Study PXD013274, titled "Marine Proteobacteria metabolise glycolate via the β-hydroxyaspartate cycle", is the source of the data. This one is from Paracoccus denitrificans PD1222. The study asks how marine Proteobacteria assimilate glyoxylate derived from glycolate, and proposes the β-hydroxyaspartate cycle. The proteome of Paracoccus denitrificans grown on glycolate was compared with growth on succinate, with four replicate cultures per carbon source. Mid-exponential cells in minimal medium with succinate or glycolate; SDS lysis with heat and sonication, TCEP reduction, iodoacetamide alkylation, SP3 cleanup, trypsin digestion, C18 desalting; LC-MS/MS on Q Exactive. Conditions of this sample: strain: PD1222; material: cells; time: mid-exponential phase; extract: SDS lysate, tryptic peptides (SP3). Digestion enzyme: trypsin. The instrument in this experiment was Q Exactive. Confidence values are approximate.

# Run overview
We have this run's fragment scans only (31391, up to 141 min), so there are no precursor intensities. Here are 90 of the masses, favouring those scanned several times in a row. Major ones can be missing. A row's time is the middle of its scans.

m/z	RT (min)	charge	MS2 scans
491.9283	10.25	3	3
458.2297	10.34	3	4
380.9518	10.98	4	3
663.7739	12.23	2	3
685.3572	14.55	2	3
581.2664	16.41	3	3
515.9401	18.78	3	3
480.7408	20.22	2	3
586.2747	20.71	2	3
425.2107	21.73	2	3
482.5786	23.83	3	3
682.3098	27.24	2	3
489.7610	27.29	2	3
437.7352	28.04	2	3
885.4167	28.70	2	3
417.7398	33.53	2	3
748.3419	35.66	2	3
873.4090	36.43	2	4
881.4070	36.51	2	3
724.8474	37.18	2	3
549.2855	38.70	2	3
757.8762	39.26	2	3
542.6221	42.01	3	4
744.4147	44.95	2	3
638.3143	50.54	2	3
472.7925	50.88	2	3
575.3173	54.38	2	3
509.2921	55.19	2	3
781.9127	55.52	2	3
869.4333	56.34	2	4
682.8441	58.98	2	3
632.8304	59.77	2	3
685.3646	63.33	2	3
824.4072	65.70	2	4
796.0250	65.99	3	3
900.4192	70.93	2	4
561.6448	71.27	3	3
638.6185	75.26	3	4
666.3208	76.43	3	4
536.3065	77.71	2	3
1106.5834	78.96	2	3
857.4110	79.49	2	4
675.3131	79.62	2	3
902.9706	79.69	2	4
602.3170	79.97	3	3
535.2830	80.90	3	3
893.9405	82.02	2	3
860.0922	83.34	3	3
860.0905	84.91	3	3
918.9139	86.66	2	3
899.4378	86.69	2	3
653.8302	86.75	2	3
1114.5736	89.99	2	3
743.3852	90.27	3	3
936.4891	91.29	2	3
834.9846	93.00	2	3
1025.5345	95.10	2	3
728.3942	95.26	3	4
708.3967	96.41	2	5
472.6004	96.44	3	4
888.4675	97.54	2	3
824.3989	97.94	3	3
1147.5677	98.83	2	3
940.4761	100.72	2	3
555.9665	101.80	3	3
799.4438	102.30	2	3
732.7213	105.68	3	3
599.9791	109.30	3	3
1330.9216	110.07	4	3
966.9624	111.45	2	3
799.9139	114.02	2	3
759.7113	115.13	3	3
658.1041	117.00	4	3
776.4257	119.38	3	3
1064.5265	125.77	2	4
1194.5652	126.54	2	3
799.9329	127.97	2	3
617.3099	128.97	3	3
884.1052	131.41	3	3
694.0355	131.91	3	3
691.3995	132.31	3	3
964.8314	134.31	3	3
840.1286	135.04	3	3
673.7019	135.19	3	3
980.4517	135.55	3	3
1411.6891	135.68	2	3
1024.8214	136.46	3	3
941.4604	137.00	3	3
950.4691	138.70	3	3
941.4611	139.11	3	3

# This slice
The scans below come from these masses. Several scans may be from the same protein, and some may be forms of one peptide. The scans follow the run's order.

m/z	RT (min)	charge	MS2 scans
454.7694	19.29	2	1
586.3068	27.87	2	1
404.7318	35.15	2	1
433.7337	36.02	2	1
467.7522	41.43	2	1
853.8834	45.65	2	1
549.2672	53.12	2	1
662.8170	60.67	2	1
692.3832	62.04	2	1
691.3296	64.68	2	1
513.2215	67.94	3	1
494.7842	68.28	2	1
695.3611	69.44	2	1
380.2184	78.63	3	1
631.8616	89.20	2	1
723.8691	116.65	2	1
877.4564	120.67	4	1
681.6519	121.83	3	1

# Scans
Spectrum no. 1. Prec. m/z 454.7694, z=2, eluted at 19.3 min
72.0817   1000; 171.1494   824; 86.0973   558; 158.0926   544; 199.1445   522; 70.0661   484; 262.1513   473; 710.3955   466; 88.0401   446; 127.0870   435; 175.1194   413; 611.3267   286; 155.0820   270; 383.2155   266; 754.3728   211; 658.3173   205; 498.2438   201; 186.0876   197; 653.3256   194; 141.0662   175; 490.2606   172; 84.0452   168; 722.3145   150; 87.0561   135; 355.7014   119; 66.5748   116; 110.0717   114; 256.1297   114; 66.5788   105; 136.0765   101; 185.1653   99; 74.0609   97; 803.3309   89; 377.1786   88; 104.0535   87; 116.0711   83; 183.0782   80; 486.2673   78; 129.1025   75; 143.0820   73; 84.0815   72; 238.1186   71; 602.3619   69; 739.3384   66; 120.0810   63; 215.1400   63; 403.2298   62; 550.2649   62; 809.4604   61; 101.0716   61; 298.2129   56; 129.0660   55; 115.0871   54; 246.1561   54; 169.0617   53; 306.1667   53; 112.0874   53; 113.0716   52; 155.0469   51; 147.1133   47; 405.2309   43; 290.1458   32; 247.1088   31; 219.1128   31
Candidate: VVVLDHAR (prob. 99%)
Peak assignments:
mz,ion
175.1194,y1
246.1561,y2
383.2155,y3
498.2438,y4
611.3267,y5
306.1667,y5++
710.3955,y6
355.7014,y6++
809.4604,y7
405.2309,y7++
199.1445,b2
298.2129,b3
158.0926,y1-NH3
171.1494,a2
72.0817,imm V
86.0973,imm L/I
88.0401,imm D
110.0717,imm H
112.0874,imm R-NH3

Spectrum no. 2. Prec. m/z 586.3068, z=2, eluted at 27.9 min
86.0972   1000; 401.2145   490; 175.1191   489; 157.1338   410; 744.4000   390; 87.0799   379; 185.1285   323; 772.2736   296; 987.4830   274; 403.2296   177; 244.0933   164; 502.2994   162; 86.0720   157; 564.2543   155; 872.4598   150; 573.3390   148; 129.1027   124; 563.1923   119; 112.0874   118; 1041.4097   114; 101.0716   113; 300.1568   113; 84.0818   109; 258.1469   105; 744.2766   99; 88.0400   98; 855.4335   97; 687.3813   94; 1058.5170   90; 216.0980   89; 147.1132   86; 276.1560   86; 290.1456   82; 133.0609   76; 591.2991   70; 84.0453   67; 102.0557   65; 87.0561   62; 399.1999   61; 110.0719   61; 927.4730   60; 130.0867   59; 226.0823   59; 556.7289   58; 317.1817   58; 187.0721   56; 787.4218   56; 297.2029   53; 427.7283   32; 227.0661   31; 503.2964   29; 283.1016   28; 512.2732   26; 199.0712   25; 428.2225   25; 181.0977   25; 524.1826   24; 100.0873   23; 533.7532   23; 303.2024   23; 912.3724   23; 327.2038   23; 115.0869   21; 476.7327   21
Candidate: LADQGNAVLDR (prob. 99%)
Peak assignments:
mz,ion
175.1191,y1
290.1456,y2
403.2296,y3
502.2994,y4
573.3390,y5
687.3813,y6
744.4000,y7
872.4598,y8
987.4830,y9
1058.5170,y10
185.1285,b2
300.1568,b3
855.4335,y8-NH3
427.7283,y8-H2O++
157.1338,a2
187.0721,AD internal
216.0980,DQ-CO internal
244.0933,DQ internal
84.0453,imm Q-NH3
86.0972,imm L/I
87.0561,imm N
88.0400,imm D
101.0716,imm Q
112.0874,imm R-NH3

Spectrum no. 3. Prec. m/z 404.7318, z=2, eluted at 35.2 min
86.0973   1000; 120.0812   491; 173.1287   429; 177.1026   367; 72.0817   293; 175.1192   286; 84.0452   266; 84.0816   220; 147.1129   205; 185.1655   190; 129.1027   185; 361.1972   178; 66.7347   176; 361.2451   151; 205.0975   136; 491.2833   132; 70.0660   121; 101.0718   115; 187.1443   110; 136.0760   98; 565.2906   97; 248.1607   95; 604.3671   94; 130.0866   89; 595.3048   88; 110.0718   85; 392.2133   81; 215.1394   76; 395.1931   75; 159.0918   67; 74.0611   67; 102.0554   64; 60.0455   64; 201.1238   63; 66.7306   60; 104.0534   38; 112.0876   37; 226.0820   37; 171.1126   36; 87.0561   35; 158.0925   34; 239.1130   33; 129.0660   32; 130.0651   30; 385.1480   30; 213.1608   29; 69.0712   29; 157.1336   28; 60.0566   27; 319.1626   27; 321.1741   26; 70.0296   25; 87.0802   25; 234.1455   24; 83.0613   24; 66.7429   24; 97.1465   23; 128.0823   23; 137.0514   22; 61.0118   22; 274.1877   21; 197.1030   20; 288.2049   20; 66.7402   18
Candidate: GFLVASSK (prob. 99%)
Peak assignments:
mz,ion
147.1129,y1
234.1455,y2
321.1741,y3
392.2133,y4
491.2833,y5
604.3671,y6
205.0975,b2
129.1027,y1-H2O
130.0866,y1-NH3
177.1026,a2
171.1126,VA internal
185.1655,LV-CO internal
213.1608,LV internal
60.0455,imm S
72.0817,imm V
84.0816,imm K-NH3
86.0973,imm L/I
120.0812,imm F

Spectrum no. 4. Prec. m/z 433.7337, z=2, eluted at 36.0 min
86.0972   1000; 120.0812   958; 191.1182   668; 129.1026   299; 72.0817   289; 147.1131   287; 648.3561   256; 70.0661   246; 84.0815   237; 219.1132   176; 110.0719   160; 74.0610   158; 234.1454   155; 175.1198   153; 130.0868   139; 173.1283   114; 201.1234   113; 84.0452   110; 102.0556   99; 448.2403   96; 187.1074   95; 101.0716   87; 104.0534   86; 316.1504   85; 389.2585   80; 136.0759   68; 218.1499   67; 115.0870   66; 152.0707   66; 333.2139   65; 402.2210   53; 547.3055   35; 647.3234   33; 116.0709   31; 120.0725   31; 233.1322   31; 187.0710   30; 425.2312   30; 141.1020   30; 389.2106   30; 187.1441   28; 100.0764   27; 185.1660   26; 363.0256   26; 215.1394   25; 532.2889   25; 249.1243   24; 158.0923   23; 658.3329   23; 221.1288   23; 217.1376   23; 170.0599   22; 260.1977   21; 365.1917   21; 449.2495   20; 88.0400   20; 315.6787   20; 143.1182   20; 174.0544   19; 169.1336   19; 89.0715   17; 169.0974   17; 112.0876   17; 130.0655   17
Candidate: AFTVDVSK (prob. 99%)
Peak assignments:
mz,ion
147.1131,y1
234.1454,y2
333.2139,y3
448.2403,y4
547.3055,y5
648.3561,y6
219.1132,b2
129.1026,y1-H2O
130.0868,y1-NH3
315.6787,y6-H2O++
389.2106,y7-H2O++
191.1182,a2
169.0974,VS-H2O internal
173.1283,TV-CO internal
187.1074,VS internal
201.1234,TV internal
221.1288,FT-CO internal
249.1243,FT internal
316.1504,TVD internal
72.0817,imm V
74.0610,imm T
84.0815,imm K-NH3
88.0400,imm D
120.0812,imm F

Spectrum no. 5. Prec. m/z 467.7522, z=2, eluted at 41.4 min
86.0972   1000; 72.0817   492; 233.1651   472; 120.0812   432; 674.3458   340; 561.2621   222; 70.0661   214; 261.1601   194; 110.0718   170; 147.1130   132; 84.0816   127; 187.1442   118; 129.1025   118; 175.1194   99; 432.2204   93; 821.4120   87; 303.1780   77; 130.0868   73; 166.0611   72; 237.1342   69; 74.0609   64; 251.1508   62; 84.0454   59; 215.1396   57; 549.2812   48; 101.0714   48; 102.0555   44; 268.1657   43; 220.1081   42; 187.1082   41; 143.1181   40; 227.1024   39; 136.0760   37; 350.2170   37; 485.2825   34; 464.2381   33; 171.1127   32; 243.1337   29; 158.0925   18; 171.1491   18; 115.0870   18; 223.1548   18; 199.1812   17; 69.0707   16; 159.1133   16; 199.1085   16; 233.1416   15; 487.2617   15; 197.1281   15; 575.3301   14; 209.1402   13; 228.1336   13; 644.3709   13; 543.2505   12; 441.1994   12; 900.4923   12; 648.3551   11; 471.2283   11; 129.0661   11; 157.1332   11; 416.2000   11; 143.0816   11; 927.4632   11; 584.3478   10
Candidate: LFIEEGAR (prob. 99%)
Peak assignments:
mz,ion
175.1194,y1
303.1780,y3
432.2204,y4
561.2621,y5
674.3458,y6
821.4120,y7
261.1601,b2
158.0925,y1-NH3
543.2505,y5-H2O
485.2825,b4-H2O
233.1651,a2
101.0714,GA-CO internal
129.0661,GA internal
215.1396,IE-CO internal
243.1337,IE internal
84.0454,imm E-H2O
86.0972,imm L/I
102.0555,imm E
120.0812,imm F

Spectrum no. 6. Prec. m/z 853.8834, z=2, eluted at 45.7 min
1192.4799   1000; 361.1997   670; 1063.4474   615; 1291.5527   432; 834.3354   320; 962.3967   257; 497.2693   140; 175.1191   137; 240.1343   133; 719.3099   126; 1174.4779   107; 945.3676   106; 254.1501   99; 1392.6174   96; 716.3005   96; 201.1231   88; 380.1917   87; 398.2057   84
Candidate: GSLGTVETQDENDWR (prob. 99%)
Peak assignments:
mz,ion
175.1191,y1
361.1997,y2
719.3099,y5
834.3354,y6
962.3967,y7
1063.4474,y8
1192.4799,y9
1291.5527,y10
1392.6174,y11
945.3676,y7-NH3
1174.4779,y9-H2O
716.3005,y12-H2O++
240.1343,b3-H2O
398.2057,b5-H2O
497.2693,b6-H2O
201.1231,SL internal

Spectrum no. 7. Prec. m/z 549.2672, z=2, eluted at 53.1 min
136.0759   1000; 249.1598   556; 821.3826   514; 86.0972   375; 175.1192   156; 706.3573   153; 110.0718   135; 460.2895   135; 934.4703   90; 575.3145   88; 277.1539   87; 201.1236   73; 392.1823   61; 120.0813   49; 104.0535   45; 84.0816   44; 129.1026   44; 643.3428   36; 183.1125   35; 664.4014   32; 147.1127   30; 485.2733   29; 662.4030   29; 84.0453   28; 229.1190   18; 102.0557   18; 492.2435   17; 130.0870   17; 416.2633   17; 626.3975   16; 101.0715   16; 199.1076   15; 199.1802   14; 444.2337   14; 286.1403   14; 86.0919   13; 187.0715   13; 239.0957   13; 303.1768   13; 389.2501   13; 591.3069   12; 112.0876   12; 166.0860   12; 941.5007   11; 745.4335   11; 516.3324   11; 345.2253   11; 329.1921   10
Candidate: YLDMDATIR (prob. 99%)
Peak assignments:
mz,ion
175.1192,y1
389.2501,y3
460.2895,y4
575.3145,y5
706.3573,y6
821.3826,y7
934.4703,y8
277.1539,b2
392.1823,b3
249.1598,a2
187.0715,DA internal
201.1236,LD-CO internal
229.1190,LD internal
86.0972,imm L/I
104.0535,imm M
112.0876,imm R-NH3
136.0759,imm Y

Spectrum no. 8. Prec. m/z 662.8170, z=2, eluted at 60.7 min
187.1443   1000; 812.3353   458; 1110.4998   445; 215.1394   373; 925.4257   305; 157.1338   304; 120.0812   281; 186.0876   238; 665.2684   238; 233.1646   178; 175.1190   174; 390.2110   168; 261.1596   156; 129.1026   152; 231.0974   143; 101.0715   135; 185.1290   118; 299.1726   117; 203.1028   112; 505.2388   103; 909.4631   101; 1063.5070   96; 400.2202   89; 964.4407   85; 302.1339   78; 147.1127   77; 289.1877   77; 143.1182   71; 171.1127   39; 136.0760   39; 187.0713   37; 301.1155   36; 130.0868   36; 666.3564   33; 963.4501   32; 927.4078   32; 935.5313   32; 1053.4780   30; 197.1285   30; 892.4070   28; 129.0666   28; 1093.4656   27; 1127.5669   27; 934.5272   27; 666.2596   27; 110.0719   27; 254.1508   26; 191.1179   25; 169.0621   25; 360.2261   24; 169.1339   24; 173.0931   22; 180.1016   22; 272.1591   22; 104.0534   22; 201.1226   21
Candidate: TLGQLFC(cam)DGSAR (prob. 99%)
Peak assignments:
mz,ion
175.1190,y1
390.2110,y4
505.2388,y5
665.2684,y6
812.3353,y7
925.4257,y8
1053.4780,y9
1110.4998,y10
215.1394,b2
272.1591,b3
400.2202,b4
1093.4656,y10-NH3
197.1285,b2-H2O
254.1508,b3-H2O
187.1443,a2
143.1182,LG-CO internal
171.1127,LG internal
186.0876,GQ internal
233.1646,LF-CO internal
261.1596,LF internal
299.1726,LGQ internal
101.0715,imm Q
120.0812,imm F

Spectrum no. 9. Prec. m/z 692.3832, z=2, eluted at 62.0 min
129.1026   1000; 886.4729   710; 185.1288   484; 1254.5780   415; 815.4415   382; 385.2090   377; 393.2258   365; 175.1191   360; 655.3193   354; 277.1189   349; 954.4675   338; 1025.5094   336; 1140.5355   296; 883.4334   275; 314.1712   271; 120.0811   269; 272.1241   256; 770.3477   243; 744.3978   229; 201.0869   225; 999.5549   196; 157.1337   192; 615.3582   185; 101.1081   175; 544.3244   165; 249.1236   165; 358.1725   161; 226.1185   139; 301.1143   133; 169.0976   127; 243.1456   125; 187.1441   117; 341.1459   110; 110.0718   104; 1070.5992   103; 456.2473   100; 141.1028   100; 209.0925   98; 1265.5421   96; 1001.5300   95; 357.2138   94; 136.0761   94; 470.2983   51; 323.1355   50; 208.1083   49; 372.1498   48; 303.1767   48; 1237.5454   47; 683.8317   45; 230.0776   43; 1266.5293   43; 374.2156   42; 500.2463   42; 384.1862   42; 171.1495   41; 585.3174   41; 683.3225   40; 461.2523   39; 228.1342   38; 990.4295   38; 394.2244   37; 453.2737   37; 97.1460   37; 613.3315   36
Candidate: LAEAIAAEAGLAGAR (prob. 99%)
Peak assignments:
mz,ion
175.1191,y1
303.1767,y3
374.2156,y4
544.3244,y6
615.3582,y7
744.3978,y8
815.4415,y9
886.4729,y10
999.5549,y11
1070.5992,y12
185.1288,b2
314.1712,b3
385.2090,b4
157.1337,a2
357.2138,a4
272.1241,AEA internal
Likely also present: KNDAALDFDFAR [z=2] - b2 243.1456, b3 358.1725, y3 393.2258, b5 500.2463, b6 613.3315, y5 655.3193, y6 770.3477, y7 883.4334, y8 954.4675, y9 1025.5094, y10 1140.5355, y11 1254.5780

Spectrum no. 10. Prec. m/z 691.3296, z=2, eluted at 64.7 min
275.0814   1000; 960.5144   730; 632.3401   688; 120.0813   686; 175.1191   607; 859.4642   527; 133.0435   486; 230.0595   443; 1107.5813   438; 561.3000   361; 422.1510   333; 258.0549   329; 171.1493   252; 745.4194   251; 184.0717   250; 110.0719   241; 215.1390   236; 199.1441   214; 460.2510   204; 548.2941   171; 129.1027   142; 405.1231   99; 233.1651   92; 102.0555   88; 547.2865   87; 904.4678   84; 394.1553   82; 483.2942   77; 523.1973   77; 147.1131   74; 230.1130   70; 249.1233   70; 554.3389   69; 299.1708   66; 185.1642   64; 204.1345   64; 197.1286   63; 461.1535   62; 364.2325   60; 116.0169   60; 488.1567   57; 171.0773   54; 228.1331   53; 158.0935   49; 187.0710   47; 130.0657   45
Candidate: C(cam)NFTNLATGLDR (prob. 99%)
Peak assignments:
mz,ion
175.1191,y1
460.2510,y4
561.3000,y5
632.3401,y6
745.4194,y7
859.4642,y8
960.5144,y9
1107.5813,y10
275.0814,b2
422.1510,b3
523.1973,b4
158.0935,y1-NH3
258.0549,b2-NH3
405.1231,b3-NH3
133.0435,a1
394.1553,a3
228.1331,NL internal
230.1130,ATG internal
249.1233,FT internal
299.1708,NLA internal
120.0813,imm F

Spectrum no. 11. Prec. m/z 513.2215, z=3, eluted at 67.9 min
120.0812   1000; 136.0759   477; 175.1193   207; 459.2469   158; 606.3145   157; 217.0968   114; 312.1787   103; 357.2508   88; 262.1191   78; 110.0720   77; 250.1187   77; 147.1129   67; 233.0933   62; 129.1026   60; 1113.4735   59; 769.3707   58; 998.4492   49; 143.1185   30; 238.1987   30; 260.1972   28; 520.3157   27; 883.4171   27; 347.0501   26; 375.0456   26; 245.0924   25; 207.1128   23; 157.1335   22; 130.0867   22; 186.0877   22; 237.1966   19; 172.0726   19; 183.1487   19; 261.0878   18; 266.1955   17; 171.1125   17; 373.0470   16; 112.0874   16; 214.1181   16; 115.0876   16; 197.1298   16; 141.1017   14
Candidate: FNYDDNYFFHR (prob. 99%)
Peak assignments:
mz,ion
175.1193,y1
312.1787,y2
459.2469,y3
606.3145,y4
883.4171,y6
998.4492,y7
1113.4735,y8
262.1191,b2
245.0924,b2-NH3
110.0720,imm H
112.0874,imm R-NH3
120.0812,imm F
136.0759,imm Y

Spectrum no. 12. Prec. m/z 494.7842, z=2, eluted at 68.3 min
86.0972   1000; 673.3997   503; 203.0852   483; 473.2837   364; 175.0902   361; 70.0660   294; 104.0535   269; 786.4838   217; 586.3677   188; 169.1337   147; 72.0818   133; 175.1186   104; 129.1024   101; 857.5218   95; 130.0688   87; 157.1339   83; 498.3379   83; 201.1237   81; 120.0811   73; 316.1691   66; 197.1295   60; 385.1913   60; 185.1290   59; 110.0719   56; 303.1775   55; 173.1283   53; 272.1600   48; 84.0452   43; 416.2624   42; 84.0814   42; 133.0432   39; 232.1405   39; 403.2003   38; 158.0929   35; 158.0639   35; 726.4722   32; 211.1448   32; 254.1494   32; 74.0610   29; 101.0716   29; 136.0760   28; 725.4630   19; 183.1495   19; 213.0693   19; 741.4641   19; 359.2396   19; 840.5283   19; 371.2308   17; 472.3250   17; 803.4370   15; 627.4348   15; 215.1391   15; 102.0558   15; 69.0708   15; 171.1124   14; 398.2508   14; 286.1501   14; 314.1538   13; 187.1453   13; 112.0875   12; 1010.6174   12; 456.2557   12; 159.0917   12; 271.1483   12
Candidate: MAISLGLAGR (prob. 90%)
Peak assignments:
mz,ion
175.1186,y1
232.1405,y2
303.1775,y3
416.2624,y4
473.2837,y5
586.3677,y6
673.3997,y7
786.4838,y8
857.5218,y9
203.0852,b2
316.1691,b3
403.2003,b4
158.0929,y1-NH3
286.1501,y3-NH3
398.2508,y4-H2O
456.2557,y5-NH3
385.1913,b4-H2O
175.0902,a2
157.1339,AI-CO internal
171.1124,LG internal
173.1283,IS-CO internal
185.1290,AI internal
201.1237,IS internal
254.1494,AIS-H2O internal
272.1600,AIS internal
371.2308,ISLG internal
86.0972,imm L/I
104.0535,imm M
112.0875,imm R-NH3

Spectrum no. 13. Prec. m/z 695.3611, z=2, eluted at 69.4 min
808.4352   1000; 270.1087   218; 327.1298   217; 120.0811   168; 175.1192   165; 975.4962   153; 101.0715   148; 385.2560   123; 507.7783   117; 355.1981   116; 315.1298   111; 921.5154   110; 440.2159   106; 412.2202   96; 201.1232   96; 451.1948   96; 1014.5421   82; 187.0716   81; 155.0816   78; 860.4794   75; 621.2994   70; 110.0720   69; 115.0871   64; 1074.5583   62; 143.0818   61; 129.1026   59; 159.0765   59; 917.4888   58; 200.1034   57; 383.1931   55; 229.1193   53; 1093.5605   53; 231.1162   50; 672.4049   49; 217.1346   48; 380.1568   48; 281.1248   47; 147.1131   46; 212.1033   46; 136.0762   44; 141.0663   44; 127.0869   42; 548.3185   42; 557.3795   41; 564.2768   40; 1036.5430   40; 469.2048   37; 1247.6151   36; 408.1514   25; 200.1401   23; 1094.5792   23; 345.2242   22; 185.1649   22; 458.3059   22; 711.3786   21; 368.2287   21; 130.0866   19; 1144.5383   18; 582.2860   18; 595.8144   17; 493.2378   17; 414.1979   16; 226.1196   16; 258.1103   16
Candidate: AAGPGDIPYYPIR (prob. 99%)
Peak assignments:
mz,ion
175.1192,y1
385.2560,y3
548.3185,y4
711.3786,y5
808.4352,y6
921.5154,y7
1036.5430,y8
1093.5605,y9
595.8144,y10++
143.0818,b2
200.1034,b3
469.2048,b6
582.2860,b7
368.2287,y3-NH3
451.1948,b6-H2O
564.2768,b7-H2O
115.0871,a2
212.1033,GPG internal
226.1196,AGP internal
270.1087,PGD internal
327.1298,GPGD internal
383.1931,PGDI internal
136.0762,imm Y

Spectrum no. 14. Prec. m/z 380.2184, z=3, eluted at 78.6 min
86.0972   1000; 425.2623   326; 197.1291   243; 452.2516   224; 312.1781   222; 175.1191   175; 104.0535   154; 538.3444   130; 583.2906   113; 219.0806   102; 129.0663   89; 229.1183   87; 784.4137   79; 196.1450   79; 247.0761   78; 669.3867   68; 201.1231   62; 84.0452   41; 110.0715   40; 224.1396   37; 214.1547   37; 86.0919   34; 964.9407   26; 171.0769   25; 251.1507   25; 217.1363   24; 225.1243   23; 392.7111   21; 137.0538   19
Candidate: QIIDMLLHR (prob. 99%)
Peak assignments:
mz,ion
175.1191,y1
312.1781,y2
425.2623,y3
538.3444,y4
669.3867,y5
784.4137,y6
392.7111,y6++
224.1396,b2-H2O
225.1243,b2-NH3
452.2516,b4-H2O
583.2906,b5-H2O
214.1547,a2
201.1231,ID-CO internal
219.0806,DM-CO internal
229.1183,ID internal
247.0761,DM internal
251.1507,LH internal
84.0452,imm Q-NH3
86.0972,imm L/I
104.0535,imm M
110.0715,imm H

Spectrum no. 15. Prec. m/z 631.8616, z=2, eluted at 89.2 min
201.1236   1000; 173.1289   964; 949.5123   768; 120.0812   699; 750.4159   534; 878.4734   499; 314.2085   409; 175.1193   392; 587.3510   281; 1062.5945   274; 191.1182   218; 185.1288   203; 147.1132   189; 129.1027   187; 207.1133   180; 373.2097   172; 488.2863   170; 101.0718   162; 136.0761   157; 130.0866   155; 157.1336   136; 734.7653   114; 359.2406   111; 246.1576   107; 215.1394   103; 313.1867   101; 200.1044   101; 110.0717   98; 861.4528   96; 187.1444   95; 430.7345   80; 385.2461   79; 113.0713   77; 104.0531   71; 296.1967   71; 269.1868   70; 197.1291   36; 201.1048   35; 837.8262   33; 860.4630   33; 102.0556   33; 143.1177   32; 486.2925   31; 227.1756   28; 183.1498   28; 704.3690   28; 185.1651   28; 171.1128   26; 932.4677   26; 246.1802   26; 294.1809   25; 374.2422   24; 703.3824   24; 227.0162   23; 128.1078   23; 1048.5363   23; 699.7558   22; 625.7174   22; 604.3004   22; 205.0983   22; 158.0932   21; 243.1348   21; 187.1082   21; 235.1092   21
Candidate: SLLAQYVELAR (prob. 99%)
Peak assignments:
mz,ion
175.1193,y1
246.1576,y2
359.2406,y3
488.2863,y4
587.3510,y5
294.1809,y5++
750.4159,y6
878.4734,y7
949.5123,y8
1062.5945,y9
201.1236,b2
314.2085,b3
385.2461,b4
158.0932,y1-NH3
860.4630,y7-H2O
861.4528,y7-NH3
430.7345,y7-H2O++
296.1967,b3-H2O
173.1289,a2
157.1336,LA-CO internal
185.1288,LA internal
200.1044,AQ internal
215.1394,EL-CO internal
227.1756,LL internal
243.1348,EL internal
313.1867,LAQ internal
101.0718,imm Q
102.0556,imm E
136.0761,imm Y

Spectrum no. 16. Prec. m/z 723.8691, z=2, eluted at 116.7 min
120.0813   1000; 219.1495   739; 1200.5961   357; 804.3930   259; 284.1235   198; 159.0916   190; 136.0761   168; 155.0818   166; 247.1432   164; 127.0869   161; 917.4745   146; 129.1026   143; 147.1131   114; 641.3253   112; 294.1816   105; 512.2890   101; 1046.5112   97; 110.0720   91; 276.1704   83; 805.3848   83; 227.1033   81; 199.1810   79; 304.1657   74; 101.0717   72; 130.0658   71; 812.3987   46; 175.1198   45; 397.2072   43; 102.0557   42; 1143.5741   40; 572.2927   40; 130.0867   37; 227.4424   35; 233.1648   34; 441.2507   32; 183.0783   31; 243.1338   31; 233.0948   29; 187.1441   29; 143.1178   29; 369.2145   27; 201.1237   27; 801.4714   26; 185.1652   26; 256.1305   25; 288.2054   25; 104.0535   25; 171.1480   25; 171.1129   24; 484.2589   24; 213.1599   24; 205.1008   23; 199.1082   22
Candidate: FVGPELYEAFFK (prob. 99%)
Peak assignments:
mz,ion
147.1131,y1
294.1816,y2
441.2507,y3
512.2890,y4
641.3253,y5
804.3930,y6
917.4745,y7
1046.5112,y8
1143.5741,y9
572.2927,y9++
1200.5961,y10
247.1432,b2
304.1657,b3
129.1026,y1-H2O
130.0867,y1-NH3
219.1495,a2
276.1704,a3
127.0869,GP-CO internal
155.0818,GP internal
199.1082,PE-CO internal
227.1033,PE internal
243.1338,EL internal
284.1235,GPE internal
397.2072,GPEL internal
102.0557,imm E
120.0813,imm F
136.0761,imm Y

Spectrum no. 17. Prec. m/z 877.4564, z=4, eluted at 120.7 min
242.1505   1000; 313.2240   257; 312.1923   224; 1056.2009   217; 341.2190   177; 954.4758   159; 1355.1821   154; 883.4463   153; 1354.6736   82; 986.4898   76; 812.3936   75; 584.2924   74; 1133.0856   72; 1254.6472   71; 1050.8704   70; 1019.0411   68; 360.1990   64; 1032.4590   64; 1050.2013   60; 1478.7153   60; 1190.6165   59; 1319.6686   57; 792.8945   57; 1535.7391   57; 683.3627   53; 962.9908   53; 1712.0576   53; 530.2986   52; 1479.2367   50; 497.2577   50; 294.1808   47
Candidate: AGLVPLTFAEQDLDLC(cam)RPLSGLSVAAEVSHGAGR (prob. 90%)
Peak assignments:
mz,ion
360.1990,y4
497.2577,y5
584.2924,y6
683.3627,y7
812.3936,y8
883.4463,y9
954.4758,y10
1019.0411,y20++
1133.0856,y22++
1190.6165,y23++
1254.6472,y24++
1354.6736,y26++
1478.7153,y28++
1056.2009,y30+++
242.1505,b3
341.2190,b4
313.2240,a4
294.1808,PLT-H2O internal
312.1923,PLT internal
530.2986,PLTFA internal
1355.1821,y26++ iso1

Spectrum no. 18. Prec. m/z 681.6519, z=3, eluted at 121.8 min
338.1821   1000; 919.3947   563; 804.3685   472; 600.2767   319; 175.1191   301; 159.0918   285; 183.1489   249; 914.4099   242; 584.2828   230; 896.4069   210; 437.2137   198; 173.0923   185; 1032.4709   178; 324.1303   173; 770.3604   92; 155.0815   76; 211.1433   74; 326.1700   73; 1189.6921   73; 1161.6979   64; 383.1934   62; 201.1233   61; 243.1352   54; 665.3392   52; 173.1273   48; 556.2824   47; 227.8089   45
Candidate: ADHLFWSGPLDGFFDYR (prob. 99%)
Peak assignments:
mz,ion
175.1191,y1
338.1821,y2
600.2767,y4
804.3685,y6
919.3947,y7
1032.4709,y8
324.1303,b3
437.2137,b4
584.2828,b5
770.3604,b6
914.4099,b8
896.4069,b8-H2O
155.0815,GP internal
183.1489,PL-CO internal
211.1433,PL internal
326.1700,PLD internal
383.1934,GPLD internal
159.0918,imm W

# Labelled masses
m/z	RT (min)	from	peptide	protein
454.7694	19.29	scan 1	VVVLDHAR	HI0933 family protein (A1B1E3)
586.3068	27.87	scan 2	LADQGNAVLDR	HI0933 family protein (A1B1E3)
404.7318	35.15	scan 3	GFLVASSK	HI0933 family protein (A1B1E3)
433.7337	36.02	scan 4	AFTVDVSK	Short-chain dehydrogenase/reductase SDR (A1B0V7)
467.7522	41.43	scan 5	LFIEEGAR	Short-chain dehydrogenase/reductase SDR (A1B0V7)
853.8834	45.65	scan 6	GSLGTVETQDENDWR	Short-chain dehydrogenase/reductase SDR (A1B0V7)
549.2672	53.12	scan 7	YLDMDATIR	UDP-galactopyranose mutase (A1BC59)
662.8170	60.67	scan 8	TLGQLFC(cam)DGSAR	HI0933 family protein (A1B1E3)
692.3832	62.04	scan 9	LAEAIAAEAGLAGAR	HI0933 family protein (A1B1E3)
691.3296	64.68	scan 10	C(cam)NFTNLATGLDR	HI0933 family protein (A1B1E3)
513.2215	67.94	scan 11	FNYDDNYFFHR	UDP-galactopyranose mutase (A1BC59)
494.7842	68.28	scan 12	MAISLGLAGR	-
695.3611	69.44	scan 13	AAGPGDIPYYPIR	UDP-galactopyranose mutase (A1BC59)
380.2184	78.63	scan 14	QIIDMLLHR	HI0933 family protein (A1B1E3)
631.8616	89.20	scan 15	SLLAQYVELAR	UDP-galactopyranose mutase (A1BC59)
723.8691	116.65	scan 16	FVGPELYEAFFK	UDP-galactopyranose mutase (A1BC59)
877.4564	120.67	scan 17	AGLVPLTFAEQDLDLC(cam)RPLSGLSVAAEVSHGAGR	HI0933 family protein (A1B1E3)
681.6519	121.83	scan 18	ADHLFWSGPLDGFFDYR	UDP-galactopyranose mutase (A1BC59)

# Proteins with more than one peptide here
- Scans 1, 2, 3, 8, 9, 10, 14 and 17: 8 peptides of HI0933 family protein (Pden_1232, A1B1E3). These scans cover residues 33-40, 54-65, 101-121, 142-149, 191-224 and 296-321 of its 402 residues.
- Scans 4, 5 and 6: 3 peptides of Short-chain dehydrogenase/reductase SDR (Pden_1040, A1B0V7). These scans cover residues 26-33, 57-64 and 92-106 of its 253 residues.
- Scans 7, 11, 13, 15, 16 and 18: 6 peptides of UDP-galactopyranose mutase (Pden_5043, A1BC59). These scans cover residues 139-150, 176-186, 224-240, 302-314, 320-330 and 346-354 of its 381 residues.